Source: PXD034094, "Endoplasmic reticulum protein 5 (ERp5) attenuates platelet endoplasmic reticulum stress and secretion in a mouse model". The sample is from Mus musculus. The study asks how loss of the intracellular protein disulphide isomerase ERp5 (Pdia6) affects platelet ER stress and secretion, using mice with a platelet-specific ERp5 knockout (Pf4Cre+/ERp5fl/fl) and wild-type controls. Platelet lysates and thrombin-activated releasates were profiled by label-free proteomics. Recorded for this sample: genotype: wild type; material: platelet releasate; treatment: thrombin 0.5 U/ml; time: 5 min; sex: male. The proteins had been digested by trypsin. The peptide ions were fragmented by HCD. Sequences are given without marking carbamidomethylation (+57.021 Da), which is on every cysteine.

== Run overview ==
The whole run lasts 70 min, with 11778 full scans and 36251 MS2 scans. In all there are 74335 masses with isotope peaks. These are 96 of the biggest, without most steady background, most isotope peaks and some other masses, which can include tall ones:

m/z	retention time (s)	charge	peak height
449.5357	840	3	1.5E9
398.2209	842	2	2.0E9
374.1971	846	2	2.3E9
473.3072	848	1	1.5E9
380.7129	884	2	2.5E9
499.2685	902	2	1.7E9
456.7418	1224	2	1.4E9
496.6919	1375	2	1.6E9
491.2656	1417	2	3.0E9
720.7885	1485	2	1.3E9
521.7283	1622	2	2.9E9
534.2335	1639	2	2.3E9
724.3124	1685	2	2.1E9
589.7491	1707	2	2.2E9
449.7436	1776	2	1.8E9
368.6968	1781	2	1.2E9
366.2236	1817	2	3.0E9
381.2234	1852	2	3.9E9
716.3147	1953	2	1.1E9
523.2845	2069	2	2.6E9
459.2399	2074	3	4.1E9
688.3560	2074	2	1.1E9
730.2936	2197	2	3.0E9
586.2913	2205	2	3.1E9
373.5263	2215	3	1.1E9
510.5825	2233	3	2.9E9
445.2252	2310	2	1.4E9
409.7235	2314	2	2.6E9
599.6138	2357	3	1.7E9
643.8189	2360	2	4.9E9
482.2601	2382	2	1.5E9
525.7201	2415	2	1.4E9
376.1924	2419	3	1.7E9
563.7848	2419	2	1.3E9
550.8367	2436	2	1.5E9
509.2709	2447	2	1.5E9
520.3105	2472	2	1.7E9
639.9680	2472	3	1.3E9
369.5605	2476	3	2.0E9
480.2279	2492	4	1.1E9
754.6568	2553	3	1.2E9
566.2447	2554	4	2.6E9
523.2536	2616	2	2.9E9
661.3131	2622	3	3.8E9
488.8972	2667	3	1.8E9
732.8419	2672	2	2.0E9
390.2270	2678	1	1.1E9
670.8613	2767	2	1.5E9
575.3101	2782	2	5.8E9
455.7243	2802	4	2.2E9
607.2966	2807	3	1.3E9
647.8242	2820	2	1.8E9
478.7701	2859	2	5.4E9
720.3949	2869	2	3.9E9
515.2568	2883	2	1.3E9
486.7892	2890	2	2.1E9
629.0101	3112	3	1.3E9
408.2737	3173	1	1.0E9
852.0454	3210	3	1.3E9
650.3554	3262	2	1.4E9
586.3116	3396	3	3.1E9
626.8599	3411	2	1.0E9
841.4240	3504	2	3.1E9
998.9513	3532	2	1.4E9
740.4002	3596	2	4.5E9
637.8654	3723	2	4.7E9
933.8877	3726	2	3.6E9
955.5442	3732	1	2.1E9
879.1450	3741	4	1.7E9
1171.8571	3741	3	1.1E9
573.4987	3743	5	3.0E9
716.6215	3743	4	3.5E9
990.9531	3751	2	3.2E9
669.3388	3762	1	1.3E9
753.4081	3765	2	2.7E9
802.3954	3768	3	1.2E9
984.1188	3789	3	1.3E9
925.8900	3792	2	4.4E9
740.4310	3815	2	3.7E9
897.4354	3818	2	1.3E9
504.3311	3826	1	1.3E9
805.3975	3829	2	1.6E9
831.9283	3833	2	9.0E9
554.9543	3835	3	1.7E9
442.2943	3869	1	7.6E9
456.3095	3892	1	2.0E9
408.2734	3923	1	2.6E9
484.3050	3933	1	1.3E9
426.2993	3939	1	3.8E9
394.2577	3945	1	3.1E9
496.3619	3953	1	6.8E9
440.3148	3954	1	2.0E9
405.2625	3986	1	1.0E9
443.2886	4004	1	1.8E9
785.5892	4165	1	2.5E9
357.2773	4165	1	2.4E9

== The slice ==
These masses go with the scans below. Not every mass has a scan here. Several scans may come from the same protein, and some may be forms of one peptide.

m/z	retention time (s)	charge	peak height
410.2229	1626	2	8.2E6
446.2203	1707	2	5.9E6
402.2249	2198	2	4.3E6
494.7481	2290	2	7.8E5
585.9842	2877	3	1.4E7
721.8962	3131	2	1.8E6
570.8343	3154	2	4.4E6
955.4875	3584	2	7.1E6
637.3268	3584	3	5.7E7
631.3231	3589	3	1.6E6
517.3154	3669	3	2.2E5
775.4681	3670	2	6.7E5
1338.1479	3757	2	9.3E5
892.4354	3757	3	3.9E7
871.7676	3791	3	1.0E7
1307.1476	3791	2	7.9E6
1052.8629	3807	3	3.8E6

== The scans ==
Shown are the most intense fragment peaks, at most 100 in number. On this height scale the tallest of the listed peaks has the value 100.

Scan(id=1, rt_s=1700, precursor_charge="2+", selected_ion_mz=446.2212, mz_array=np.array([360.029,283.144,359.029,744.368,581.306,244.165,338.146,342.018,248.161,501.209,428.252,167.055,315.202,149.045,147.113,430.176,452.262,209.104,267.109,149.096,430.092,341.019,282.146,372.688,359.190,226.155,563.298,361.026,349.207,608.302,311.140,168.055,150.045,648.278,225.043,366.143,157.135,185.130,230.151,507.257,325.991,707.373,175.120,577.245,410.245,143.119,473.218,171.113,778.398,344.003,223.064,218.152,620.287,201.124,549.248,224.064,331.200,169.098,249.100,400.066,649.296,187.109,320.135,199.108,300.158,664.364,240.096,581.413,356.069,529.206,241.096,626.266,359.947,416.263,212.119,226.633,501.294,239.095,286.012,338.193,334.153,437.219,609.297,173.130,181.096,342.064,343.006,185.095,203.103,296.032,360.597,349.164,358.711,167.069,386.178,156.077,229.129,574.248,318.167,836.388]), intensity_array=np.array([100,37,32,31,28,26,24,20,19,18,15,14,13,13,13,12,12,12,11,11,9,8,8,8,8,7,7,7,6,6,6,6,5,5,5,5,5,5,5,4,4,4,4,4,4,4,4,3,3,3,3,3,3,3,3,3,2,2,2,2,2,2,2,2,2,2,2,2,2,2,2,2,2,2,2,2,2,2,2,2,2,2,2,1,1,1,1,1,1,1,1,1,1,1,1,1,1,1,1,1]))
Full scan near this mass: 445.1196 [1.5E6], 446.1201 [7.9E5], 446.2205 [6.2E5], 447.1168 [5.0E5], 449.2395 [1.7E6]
Fragment ions:
* 147.113 = y1
* 244.165 = y2
* 315.202 = y3
* 452.262 = y4
* 226.633 = y4++
* 581.306 = y5
* 744.368 = y6
* 372.688 = y6++
* 311.140 = b2
* 577.245 = b4
* 648.278 = b5
* 226.155 = y2-H2O
* 563.298 = y5-H2O
* 283.144 = a2
* 549.248 = a4
* 620.287 = a5
* 437.219 = p-H2O++
* 320.135 = int. EHA-H2O
* 338.146 = int. EHA
* 430.176 = int. YEH
* 501.209 = int. YEHA
Proposed peptide: FYEHAPK 99%
Protein: Complement C3 (C3, P01027)

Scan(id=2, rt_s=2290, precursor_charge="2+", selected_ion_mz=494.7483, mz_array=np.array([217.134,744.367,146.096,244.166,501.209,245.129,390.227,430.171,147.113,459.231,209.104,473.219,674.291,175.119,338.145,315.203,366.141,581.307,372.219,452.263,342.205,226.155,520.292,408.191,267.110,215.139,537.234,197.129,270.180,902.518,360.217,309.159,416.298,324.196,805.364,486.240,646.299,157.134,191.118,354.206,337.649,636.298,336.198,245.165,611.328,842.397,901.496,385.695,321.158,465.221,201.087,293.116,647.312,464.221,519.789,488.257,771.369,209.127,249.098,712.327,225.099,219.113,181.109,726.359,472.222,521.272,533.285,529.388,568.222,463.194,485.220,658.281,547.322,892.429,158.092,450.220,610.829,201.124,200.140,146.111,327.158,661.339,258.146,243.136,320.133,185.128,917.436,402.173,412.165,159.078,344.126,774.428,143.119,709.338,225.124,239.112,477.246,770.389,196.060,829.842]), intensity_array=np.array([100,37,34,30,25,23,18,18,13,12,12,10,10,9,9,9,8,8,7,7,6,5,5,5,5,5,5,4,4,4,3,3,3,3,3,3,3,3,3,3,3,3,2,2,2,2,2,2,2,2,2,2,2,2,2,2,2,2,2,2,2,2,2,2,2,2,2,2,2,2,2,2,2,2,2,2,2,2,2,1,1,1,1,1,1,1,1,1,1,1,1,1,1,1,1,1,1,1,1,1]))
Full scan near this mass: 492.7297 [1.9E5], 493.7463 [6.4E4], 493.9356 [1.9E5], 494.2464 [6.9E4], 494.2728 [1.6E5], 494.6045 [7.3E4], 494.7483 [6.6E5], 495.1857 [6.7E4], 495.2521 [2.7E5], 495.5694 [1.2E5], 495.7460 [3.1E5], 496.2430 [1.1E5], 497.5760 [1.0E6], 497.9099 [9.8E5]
Fragment ions: -
Proposed peptide: unknown

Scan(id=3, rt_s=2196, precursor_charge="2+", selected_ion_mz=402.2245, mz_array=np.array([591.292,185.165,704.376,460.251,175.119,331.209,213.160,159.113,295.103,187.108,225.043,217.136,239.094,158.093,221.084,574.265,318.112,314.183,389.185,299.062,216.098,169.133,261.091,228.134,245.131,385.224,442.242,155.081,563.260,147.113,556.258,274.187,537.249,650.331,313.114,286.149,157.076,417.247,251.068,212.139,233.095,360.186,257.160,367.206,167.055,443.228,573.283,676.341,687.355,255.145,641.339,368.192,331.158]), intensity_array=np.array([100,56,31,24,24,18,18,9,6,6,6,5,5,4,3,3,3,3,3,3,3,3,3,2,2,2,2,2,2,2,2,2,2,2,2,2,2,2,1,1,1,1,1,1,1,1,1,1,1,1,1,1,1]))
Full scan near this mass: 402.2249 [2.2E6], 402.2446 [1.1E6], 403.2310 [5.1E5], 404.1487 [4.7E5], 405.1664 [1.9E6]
Fragment ions:
* 175.119 = y1
* 274.187 = y2
* 331.209 = y3
* 460.251 = y4
* 591.292 = y5
* 704.376 = y6
* 213.160 = b2
* 158.093 = y1-NH3
* 257.160 = y2-NH3
* 314.183 = y3-NH3
* 442.242 = y4-H2O
* 443.228 = y4-NH3
* 573.283 = y5-H2O
* 574.265 = y5-NH3
* 687.355 = y6-NH3
* 185.165 = a2
* 217.136 = int. LM-CO
* 233.095 = int. ME-CO
* 245.131 = int. LM
* 261.091 = int. ME
* 318.112 = int. MEG
Proposed peptide: VLMEGVR 99%
Protein: Complement C3 (C3, P01027)

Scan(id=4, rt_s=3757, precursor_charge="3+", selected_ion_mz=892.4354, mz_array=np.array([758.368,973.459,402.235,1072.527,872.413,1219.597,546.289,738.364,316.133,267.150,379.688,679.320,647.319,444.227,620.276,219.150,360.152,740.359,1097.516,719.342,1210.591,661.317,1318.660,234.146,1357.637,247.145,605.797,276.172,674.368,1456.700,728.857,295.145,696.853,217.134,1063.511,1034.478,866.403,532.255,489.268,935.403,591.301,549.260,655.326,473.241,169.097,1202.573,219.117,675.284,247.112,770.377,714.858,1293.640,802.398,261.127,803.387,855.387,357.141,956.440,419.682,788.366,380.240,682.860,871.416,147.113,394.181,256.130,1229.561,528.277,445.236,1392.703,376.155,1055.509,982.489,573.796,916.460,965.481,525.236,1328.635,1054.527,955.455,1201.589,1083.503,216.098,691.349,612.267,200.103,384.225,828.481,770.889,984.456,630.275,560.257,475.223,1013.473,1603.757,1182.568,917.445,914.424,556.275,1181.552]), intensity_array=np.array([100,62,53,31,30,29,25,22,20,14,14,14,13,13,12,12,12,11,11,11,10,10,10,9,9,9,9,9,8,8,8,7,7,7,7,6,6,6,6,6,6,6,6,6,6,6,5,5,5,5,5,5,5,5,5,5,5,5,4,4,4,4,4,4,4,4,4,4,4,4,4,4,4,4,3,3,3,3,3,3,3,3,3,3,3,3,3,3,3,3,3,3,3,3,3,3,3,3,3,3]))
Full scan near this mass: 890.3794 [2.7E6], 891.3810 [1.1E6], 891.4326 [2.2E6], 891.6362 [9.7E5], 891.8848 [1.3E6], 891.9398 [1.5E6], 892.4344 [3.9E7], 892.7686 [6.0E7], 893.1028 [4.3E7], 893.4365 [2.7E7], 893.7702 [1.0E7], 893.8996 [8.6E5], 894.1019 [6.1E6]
Fragment ions:
* 147.113 = y1
* 234.146 = y2
* 402.235 = y4
* 489.268 = y5
* 546.289 = y6
* 661.317 = y7
* 758.368 = y8
* 379.688 = y8++
* 872.413 = y9
* 973.459 = y10
* 1072.527 = y11
* 1219.597 = y12
* 1318.660 = y13
* 295.145 = b2
* 738.364 = b6
* 982.489 = b8
* 1097.516 = b9
* 549.260 = b9++
* 1210.591 = b10
* 605.797 = b10++
* 1357.637 = b11
* 679.320 = b11++
* 1456.700 = b12
* 728.857 = b12++
* 1603.757 = b13
* 802.398 = b13++
* 384.225 = y4-H2O
* 528.277 = y6-H2O
* 740.359 = y8-H2O
* 855.387 = y9-NH3
* 955.455 = y10-H2O
* 956.440 = y10-NH3
* 1054.527 = y11-H2O
* 1055.509 = y11-NH3
* 1201.589 = y12-H2O
* 1202.573 = y12-NH3
* 1034.478 = y19-NH3++
* 1182.568 = y22-NH3++
* 674.368 = b6-CH4SO
* 1293.640 = b11-CH4SO
* 1392.703 = b12-CH4SO
* 267.150 = a2
* 169.097 = int. PA
* 216.098 = int. TN
* 219.117 = int. M[Oxidation]V-CO
* 219.150 = int. VF-CO
* 247.112 = int. M[Oxidation]V
* 247.145 = int. VF
* 256.130 = int. SPA
* 261.127 = int. LM[Oxidation]
* 276.172 = int. FK
* 316.133 = int. PAM[Oxidation]
* 357.141 = int. PDGS
* 376.155 = int. DLM[Oxidation]
* 394.181 = int. M[Oxidation]VF
* 444.227 = int. KPAM[Oxidation]
* 473.241 = int. PFDL
* 475.223 = int. DLM[Oxidation]V
* 560.257 = int. PAM[Oxidation]PF
* 620.276 = int. PFDLM[Oxidation]
* 675.284 = int. PAM[Oxidation]PFD
* 719.342 = int. PFDLM[Oxidation]V
Proposed peptide: FFKPAM[Oxidation]PFDLM[Oxidation]VFVTNPDGSPASK 99%
Protein: Complement C3 (C3, P01027)

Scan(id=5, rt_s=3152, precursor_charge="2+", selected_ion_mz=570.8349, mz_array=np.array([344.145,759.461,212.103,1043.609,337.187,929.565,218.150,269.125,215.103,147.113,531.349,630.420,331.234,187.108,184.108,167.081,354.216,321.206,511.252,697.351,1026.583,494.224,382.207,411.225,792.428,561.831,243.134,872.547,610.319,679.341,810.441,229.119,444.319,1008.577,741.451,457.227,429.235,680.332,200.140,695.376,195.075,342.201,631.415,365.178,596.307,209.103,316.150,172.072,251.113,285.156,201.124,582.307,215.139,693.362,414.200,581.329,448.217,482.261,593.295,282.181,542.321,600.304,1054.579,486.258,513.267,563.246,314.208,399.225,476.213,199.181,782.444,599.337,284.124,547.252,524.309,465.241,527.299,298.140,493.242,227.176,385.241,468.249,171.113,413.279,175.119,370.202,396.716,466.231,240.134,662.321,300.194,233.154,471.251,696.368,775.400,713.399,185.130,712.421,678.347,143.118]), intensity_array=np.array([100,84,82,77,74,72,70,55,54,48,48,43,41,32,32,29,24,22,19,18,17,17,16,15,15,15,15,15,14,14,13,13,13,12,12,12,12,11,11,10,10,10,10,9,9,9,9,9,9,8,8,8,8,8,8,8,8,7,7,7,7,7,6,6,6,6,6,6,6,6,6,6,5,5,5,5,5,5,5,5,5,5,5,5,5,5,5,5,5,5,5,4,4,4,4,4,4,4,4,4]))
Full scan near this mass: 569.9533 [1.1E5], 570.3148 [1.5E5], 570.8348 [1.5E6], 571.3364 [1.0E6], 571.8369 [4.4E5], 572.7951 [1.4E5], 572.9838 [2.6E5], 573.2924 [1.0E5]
Fragment ions:
* 147.113 = y1
* 218.150 = y2
* 331.234 = y3
* 444.319 = y4
* 531.349 = y5
* 630.420 = y6
* 759.461 = y7
* 872.547 = y8
* 929.565 = y9
* 1043.609 = y10
* 212.103 = b2
* 269.125 = b3
* 382.207 = b4
* 511.252 = b5
* 610.319 = b6
* 697.351 = b7
* 810.441 = b8
* 200.140 = y2-H2O
* 201.124 = y2-NH3
* 314.208 = y3-NH3
* 741.451 = y7-H2O
* 1026.583 = y10-NH3
* 195.075 = b2-NH3
* 251.113 = b3-H2O
* 365.178 = b4-NH3
* 493.242 = b5-H2O
* 494.224 = b5-NH3
* 593.295 = b6-NH3
* 679.341 = b7-H2O
* 792.428 = b8-H2O
* 184.108 = a2
* 354.216 = a4
* 782.444 = a8
* 561.831 = p-H2O++
* 143.118 = int. GL-CO
* 171.113 = int. GL
* 172.072 = int. NG
* 185.130 = int. IA
* 187.108 = int. VS
* 199.181 = int. II-CO
* 215.139 = int. LE-CO
* 227.176 = int. II
* 229.119 = int. EV
* 243.134 = int. LE
* 282.181 = int. VSI-H2O
* 285.156 = int. NGL
* 298.140 = int. EVS-H2O
* 300.194 = int. VSI
* 316.150 = int. EVS
* 342.201 = int. LEV
* 385.241 = int. SIIA
* 399.225 = int. GLEV
* 413.279 = int. VSII
* 414.200 = int. NGLE
* 429.235 = int. LEVS
Proposed peptide: PNGLEVSIIAK 99%
Protein: Complement C3 (C3, P01027)

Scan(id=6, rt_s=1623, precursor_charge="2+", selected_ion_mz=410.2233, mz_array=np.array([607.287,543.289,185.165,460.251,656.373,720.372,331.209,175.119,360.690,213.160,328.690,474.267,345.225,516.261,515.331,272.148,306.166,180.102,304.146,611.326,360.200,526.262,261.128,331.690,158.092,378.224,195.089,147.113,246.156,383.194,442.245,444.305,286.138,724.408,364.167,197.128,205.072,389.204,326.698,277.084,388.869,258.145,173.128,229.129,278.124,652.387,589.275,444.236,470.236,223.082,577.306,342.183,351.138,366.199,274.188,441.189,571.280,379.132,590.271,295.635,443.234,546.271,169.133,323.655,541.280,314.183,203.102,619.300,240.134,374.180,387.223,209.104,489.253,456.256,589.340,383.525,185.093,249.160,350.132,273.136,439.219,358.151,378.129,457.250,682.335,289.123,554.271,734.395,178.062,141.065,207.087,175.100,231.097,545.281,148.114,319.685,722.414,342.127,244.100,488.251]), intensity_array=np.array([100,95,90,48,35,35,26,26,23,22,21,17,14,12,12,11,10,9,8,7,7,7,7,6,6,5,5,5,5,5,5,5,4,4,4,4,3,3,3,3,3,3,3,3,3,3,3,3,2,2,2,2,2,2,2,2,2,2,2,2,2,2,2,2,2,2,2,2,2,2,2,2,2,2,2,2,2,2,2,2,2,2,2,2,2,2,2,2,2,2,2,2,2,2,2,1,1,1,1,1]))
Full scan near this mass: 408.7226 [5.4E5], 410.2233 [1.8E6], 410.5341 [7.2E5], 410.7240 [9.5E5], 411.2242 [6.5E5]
Compared with scan 3, the neutral mass is about 16.00 Da heavier. Recurring here: scan 3's b2, y1, y2, y3 and y4. Shifted by that mass: scan 3's y5 to 607.287, y6 to 720.372.
Fragment ions:
* 175.119 = y1
* 274.188 = y2
* 331.209 = y3
* 460.251 = y4
* 607.287 = y5
* 304.146 = y5++
* 720.372 = y6
* 360.690 = y6++
* 213.160 = b2
* 158.092 = y1-NH3
* 314.183 = y3-NH3
* 442.245 = y4-H2O
* 543.289 = y5-CH4SO
* 589.275 = y5-H2O
* 272.148 = y5-CH4SO++
* 295.635 = y5-NH3++
* 656.373 = y6-CH4SO
* 328.690 = y6-CH4SO++
* 342.183 = b3-H2O
* 185.165 = a2
* 378.224 = p-CH4SO++
* 261.128 = int. LM[Oxidation]
* 277.084 = int. M[Oxidation]E
* 286.138 = int. EGV
Proposed peptide: VLM[Oxidation]EGVR 99%
Protein: Complement C3 (C3, P01027)

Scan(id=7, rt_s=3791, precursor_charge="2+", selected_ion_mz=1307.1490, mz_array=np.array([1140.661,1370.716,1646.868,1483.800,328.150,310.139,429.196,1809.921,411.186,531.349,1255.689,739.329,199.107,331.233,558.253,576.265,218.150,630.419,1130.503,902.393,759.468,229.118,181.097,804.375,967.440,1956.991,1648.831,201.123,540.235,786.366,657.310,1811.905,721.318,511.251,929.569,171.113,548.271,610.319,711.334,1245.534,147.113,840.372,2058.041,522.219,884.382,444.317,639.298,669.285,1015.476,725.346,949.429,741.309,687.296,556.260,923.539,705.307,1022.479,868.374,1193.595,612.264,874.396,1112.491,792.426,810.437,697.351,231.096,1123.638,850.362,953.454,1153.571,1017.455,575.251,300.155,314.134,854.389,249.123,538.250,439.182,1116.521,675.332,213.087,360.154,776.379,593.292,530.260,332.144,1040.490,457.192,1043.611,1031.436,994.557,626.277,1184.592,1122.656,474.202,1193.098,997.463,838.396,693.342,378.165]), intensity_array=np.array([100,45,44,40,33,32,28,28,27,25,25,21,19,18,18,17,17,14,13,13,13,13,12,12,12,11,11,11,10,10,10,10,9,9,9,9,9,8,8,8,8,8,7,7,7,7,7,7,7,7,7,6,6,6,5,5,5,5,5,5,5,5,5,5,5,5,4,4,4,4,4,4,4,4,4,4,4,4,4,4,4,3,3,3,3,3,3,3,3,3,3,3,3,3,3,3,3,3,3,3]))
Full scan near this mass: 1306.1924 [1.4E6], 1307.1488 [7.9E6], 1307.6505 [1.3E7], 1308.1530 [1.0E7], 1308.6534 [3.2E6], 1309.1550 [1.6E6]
Relative to scan 5, the neutral mass is about 1472.63 Da heavier. The peaks in common include scan 5's y2, y3, y4, y5, y6, y7, y9 and y10.
Fragment ions:
* 147.113 = y1
* 218.150 = y2
* 331.233 = y3
* 444.317 = y4
* 531.349 = y5
* 630.419 = y6
* 759.468 = y7
* 929.569 = y9
* 1043.611 = y10
* 1140.661 = y11
* 1255.689 = y12
* 1370.716 = y13
* 1483.800 = y14
* 1646.868 = y15
* 1809.921 = y16
* 1956.991 = y17
* 2058.041 = y18
* 1193.098 = y21++
* 229.118 = b2
* 556.260 = b5
* 657.310 = b6
* 804.375 = b7
* 967.440 = b8
* 1130.503 = b9
* 1122.656 = y11-H2O
* 1123.638 = y11-NH3
* 1184.592 = y21-NH3++
* 538.250 = b5-H2O
* 639.298 = b6-H2O
* 786.366 = b7-H2O
* 949.429 = b8-H2O
* 1112.491 = b9-H2O
* 201.123 = a2
* 776.379 = a7
* 171.113 = int. GL
* 181.097 = int. PT-H2O
* 199.107 = int. PT
* 213.087 = int. DP
* 231.096 = int. TE
* 249.123 = int. TF
* 300.155 = int. GLE
* 310.139 = int. EPT-H2O
* 314.134 = int. TET-H2O
* 328.150 = int. EPT
* 332.144 = int. TET
* 360.154 = int. ETF-H2O
* 378.165 = int. ETF
* 429.196 = int. PTET
* 457.192 = int. EPTE
* 474.202 = int. FYY
* 511.251 = int. PNGLE
* 575.251 = int. TFYY
* 576.265 = int. PTETF
* 610.319 = int. PNGLEV
* 739.329 = int. PTETFY
* 1193.595 = y21++ iso1
Proposed peptide: VEPTETFYYIDDPNGLEVSIIAK 99%
Protein: Complement C3 (C3, P01027)

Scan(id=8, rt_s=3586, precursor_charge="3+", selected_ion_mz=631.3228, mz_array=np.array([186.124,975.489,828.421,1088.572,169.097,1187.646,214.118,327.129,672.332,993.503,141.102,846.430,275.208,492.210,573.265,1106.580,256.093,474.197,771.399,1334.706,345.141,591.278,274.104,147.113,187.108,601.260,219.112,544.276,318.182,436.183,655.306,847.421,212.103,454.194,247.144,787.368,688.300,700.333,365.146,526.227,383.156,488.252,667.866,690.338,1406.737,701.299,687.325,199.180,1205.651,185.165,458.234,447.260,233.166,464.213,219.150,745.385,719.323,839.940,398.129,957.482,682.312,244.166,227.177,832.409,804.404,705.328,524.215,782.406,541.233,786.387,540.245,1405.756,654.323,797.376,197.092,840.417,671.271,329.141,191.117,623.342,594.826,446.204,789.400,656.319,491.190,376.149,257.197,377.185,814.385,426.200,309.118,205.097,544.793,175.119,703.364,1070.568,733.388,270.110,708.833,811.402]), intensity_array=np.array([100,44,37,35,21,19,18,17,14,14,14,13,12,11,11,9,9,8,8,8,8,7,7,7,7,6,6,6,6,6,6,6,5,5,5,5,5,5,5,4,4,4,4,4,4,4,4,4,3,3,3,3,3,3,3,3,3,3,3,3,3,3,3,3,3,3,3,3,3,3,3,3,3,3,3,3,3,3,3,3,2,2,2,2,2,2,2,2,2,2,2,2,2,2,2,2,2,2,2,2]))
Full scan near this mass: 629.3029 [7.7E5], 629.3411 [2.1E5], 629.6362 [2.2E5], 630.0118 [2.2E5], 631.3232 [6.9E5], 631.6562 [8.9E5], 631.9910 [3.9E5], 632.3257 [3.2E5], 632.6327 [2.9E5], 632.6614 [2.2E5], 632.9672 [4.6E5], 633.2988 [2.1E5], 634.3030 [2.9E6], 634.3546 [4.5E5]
Fragment ions: -
Proposed peptide: unassigned

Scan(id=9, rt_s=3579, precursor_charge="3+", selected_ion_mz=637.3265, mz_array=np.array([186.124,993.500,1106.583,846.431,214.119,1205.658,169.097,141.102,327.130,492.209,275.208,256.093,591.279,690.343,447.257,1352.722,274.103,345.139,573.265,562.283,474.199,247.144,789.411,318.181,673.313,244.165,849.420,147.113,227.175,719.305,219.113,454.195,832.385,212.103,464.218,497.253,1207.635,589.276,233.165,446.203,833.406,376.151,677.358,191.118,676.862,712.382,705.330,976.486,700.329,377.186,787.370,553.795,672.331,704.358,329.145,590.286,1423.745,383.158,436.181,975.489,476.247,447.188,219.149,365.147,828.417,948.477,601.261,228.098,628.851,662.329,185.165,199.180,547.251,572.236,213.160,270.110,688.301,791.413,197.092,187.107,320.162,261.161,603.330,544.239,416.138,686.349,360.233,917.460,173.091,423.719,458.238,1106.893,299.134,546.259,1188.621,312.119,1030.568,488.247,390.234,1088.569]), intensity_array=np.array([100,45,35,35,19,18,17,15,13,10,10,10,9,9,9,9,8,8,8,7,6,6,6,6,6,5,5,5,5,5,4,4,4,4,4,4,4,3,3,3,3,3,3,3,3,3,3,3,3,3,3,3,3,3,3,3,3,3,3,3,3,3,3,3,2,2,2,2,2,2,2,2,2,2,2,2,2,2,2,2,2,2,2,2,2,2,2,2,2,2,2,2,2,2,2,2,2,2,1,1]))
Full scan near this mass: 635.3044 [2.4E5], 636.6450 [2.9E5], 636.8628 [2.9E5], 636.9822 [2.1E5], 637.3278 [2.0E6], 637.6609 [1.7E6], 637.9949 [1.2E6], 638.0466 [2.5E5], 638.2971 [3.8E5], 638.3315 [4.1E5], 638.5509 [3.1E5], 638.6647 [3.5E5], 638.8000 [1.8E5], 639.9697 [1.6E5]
Fragment ions:
* 147.113 = y1
* 275.208 = y2
* 390.234 = y3
* 447.257 = y4
* 562.283 = y5
* 690.343 = y6
* 789.411 = y7
* 846.431 = y8
* 423.719 = y8++
* 993.500 = y9
* 497.253 = y9++
* 1106.583 = y10
* 553.795 = y10++
* 1205.658 = y11
* 603.330 = y11++
* 1352.722 = y12
* 676.862 = y12++
* 1423.745 = y13
* 712.382 = y13++
* 791.413 = y15++
* 214.119 = b2
* 329.145 = b3
* 187.107 = y3-NH3++
* 672.331 = y6-H2O
* 673.313 = y6-NH3
* 828.417 = y8-H2O
* 975.489 = y9-H2O
* 488.247 = y9-H2O++
* 1088.569 = y10-H2O
* 1188.621 = y11-NH3
* 197.092 = b2-NH3
* 312.119 = b3-NH3
* 688.301 = b7-NH3
* 787.370 = b8-NH3
* 186.124 = a2
* 173.091 = int. TA
* 185.165 = int. VI-CO
* 191.118 = int. AF-CO
* 213.160 = int. VI
* 219.113 = int. AF
* 219.149 = int. FV-CO
* 233.165 = int. IF-CO
* 247.144 = int. FV
* 256.093 = int. DGT-H2O
* 261.161 = int. IF
* 274.103 = int. DGT
* 318.181 = int. AFV
* 320.162 = int. TAF
* 345.139 = int. DGTA
* 416.138 = int. QDGD
* 677.358 = y12++ iso1
* 976.486 = y9-H2O iso1
Proposed peptide: NVDGTAFVIFGVQDGDKK 99%
Protein: Complement C3 (C3, P01027)

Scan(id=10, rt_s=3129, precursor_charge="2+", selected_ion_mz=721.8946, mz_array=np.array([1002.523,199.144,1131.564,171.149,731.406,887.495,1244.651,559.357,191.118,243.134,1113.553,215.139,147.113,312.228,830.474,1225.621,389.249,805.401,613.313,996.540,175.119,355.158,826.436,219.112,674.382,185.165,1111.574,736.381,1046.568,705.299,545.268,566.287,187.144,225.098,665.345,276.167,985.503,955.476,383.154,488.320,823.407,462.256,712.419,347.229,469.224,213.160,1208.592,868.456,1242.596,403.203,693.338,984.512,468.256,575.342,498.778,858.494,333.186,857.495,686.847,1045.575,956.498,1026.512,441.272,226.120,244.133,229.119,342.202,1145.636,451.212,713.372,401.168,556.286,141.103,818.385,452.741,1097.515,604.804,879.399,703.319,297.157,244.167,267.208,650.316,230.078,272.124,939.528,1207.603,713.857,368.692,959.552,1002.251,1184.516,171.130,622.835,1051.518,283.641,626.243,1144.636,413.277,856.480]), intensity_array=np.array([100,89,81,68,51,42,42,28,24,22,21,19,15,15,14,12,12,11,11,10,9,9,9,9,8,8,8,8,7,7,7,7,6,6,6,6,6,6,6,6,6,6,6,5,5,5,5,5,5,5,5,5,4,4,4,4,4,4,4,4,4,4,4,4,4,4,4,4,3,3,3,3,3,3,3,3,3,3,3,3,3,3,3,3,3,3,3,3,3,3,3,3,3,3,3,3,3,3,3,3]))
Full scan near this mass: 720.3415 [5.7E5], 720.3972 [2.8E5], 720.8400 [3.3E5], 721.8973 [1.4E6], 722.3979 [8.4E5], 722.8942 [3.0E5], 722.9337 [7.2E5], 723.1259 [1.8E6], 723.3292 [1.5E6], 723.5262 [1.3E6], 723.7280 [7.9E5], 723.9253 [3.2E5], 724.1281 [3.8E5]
Fragment ions:
* 175.119 = y1
* 276.167 = y2
* 389.249 = y3
* 488.320 = y4
* 559.357 = y5
* 674.382 = y6
* 731.406 = y7
* 830.474 = y8
* 887.495 = y9
* 1002.523 = y10
* 1131.564 = y11
* 566.287 = y11++
* 1244.651 = y12
* 199.144 = b2
* 312.228 = b3
* 441.272 = b4
* 613.313 = b6
* 955.476 = b10
* 984.512 = y10-H2O
* 985.503 = y10-NH3
* 1113.553 = y11-H2O
* 171.149 = a2
* 413.277 = a4
* 185.165 = int. VI-CO
* 187.144 = int. LT-CO
* 213.160 = int. VI
* 215.139 = int. LT
* 243.134 = int. IE
* 272.124 = int. DGV
* 342.202 = int. VIE
* 401.168 = int. EDGV
Proposed peptide: VVIEDGVGDAVLTR 99%
Protein: Complement C3 (C3, P01027)

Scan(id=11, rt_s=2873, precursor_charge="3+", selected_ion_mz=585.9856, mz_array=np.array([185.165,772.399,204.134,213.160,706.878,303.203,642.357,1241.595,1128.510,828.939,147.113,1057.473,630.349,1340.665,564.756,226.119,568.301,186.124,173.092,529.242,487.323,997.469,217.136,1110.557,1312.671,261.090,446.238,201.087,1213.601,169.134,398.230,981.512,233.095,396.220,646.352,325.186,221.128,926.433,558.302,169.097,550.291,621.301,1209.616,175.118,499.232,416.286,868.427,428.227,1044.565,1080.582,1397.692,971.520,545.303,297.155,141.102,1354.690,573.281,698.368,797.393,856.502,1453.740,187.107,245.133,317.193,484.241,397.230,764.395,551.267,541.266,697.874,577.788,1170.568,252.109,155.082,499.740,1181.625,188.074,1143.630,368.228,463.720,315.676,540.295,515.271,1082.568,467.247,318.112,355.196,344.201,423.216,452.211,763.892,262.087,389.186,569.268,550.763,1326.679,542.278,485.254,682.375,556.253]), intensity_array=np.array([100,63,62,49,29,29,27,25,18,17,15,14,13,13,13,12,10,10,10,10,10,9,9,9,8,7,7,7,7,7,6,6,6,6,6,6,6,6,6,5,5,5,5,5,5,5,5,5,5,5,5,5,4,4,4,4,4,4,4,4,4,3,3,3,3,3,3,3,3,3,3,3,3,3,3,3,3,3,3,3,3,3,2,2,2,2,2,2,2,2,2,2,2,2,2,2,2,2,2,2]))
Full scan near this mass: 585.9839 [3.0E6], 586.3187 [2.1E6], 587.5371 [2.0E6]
Against scan 6, this peptide measures about 936.50 Da heavier. Shared peaks include scan 6's b2. Moved by the same mass, divided by the ion's charge: that scan's y5++ to 772.399 (y15++ here), y6++ to 828.939 (y16++ here).
Fragment ions:
* 147.113 = y1
* 204.134 = y2
* 303.203 = y3
* 416.286 = y4
* 487.323 = y5
* 971.520 = y10
* 642.357 = y13++
* 706.878 = y14++
* 772.399 = y15++
* 515.271 = y15+++
* 828.939 = y16++
* 213.160 = b2
* 344.201 = b3
* 542.278 = b10++
* 1340.665 = b13
* 1453.740 = b14
* 186.124 = y2-H2O
* 187.107 = y2-NH3
* 697.874 = y14-H2O++
* 698.368 = y14-NH3++
* 763.892 = y15-NH3++
* 185.165 = a2
* 1312.671 = a13
* 217.136 = int. LM-CO
* 233.095 = int. ME-CO
* 245.133 = int. LM
* 261.090 = int. ME
* 318.112 = int. MEG
* 764.395 = y15-NH3++ iso1
Proposed peptide: VLMEGVRPSNADALVGK 99%
Protein: Complement C3 (C3, P01027)

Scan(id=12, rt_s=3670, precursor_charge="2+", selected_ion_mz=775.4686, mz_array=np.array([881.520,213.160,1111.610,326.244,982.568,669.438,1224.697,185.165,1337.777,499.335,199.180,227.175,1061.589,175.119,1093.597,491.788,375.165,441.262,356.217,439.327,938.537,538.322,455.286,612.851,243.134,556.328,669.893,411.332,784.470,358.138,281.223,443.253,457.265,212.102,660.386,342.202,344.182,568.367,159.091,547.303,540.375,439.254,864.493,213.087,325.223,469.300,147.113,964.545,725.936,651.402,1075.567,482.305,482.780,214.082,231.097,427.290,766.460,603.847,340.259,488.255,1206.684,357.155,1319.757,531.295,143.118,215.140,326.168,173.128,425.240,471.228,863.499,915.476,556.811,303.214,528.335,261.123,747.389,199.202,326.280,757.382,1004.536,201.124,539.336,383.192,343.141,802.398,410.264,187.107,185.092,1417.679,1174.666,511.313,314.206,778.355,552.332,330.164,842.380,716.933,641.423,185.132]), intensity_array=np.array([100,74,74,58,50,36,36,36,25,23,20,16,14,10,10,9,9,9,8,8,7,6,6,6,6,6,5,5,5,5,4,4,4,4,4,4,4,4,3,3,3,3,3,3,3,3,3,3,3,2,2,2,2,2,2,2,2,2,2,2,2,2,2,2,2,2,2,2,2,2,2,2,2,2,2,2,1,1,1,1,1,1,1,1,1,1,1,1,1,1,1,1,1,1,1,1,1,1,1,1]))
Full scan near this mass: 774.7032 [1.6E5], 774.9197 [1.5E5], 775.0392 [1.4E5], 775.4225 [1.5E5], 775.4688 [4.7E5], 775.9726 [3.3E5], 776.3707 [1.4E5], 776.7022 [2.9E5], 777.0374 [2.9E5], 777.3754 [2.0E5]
Fragment ions:
* 175.119 = y1
* 303.214 = y2
* 499.335 = y4
* 669.438 = y6
* 784.470 = y7
* 881.520 = y8
* 441.262 = y8++
* 982.568 = y9
* 491.788 = y9++
* 1111.610 = y10
* 1224.697 = y11
* 612.851 = y11++
* 1337.777 = y12
* 725.936 = y13++
* 213.160 = b2
* 326.244 = b3
* 439.327 = b4
* 568.367 = b5
* 482.305 = y4-NH3
* 864.493 = y8-NH3
* 482.780 = y9-H2O++
* 1093.597 = y10-H2O
* 547.303 = y10-H2O++
* 1206.684 = y11-H2O
* 603.847 = y11-H2O++
* 1319.757 = y12-H2O
* 660.386 = y12-H2O++
* 716.933 = y13-H2O++
* 651.402 = b6-H2O
* 185.165 = a2
* 411.332 = a4
* 540.375 = a5
* 185.092 = int. PD-CO
* 199.180 = int. IL-CO
* 213.087 = int. PD
* 215.140 = int. IE-CO
* 227.175 = int. IL
* 231.097 = int. ET
* 243.134 = int. IE
* 325.223 = int. PVK
* 326.168 = int. IET-H2O
* 340.259 = int. ILI
* 344.182 = int. IET
* 356.217 = int. LIE
* 383.192 = int. PDGI
* 457.265 = int. LIET
* 469.300 = int. ILIE
Proposed peptide: VILIETPDGIPVKR 99%
Protein: Complement C3 (C3, P01027)

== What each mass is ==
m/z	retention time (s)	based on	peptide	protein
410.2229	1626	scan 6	VLM[Oxidation]EGVR	C3
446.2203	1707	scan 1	FYEHAPK	C3
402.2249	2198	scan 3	VLMEGVR	C3
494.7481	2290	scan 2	not assigned	-
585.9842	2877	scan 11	VLMEGVRPSNADALVGK	C3
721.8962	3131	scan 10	VVIEDGVGDAVLTR	C3
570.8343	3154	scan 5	PNGLEVSIIAK	C3
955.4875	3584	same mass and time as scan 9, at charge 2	NVDGTAFVIFGVQDGDKK	C3
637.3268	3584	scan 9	NVDGTAFVIFGVQDGDKK	C3
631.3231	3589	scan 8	not assigned	-
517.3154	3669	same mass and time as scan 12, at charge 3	VILIETPDGIPVKR	C3
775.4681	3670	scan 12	VILIETPDGIPVKR	C3
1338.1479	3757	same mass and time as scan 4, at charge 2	FFKPAM[Oxidation]PFDLM[Oxidation]VFVTNPDGSPASK	C3
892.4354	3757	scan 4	FFKPAM[Oxidation]PFDLM[Oxidation]VFVTNPDGSPASK	C3
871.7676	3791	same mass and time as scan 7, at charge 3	VEPTETFYYIDDPNGLEVSIIAK	C3
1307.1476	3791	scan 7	VEPTETFYYIDDPNGLEVSIIAK	C3
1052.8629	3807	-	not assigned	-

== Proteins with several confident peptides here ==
- Scans 1, 3, 4, 5, 6, 7, 9, 10, 11 and 12: 9 peptides of Complement C3 (C3, P01027). These scans cover residues 165-178, 210-216, 237-259, 265-282, 292-305, 307-323 and 364-387 of its 1663 residues.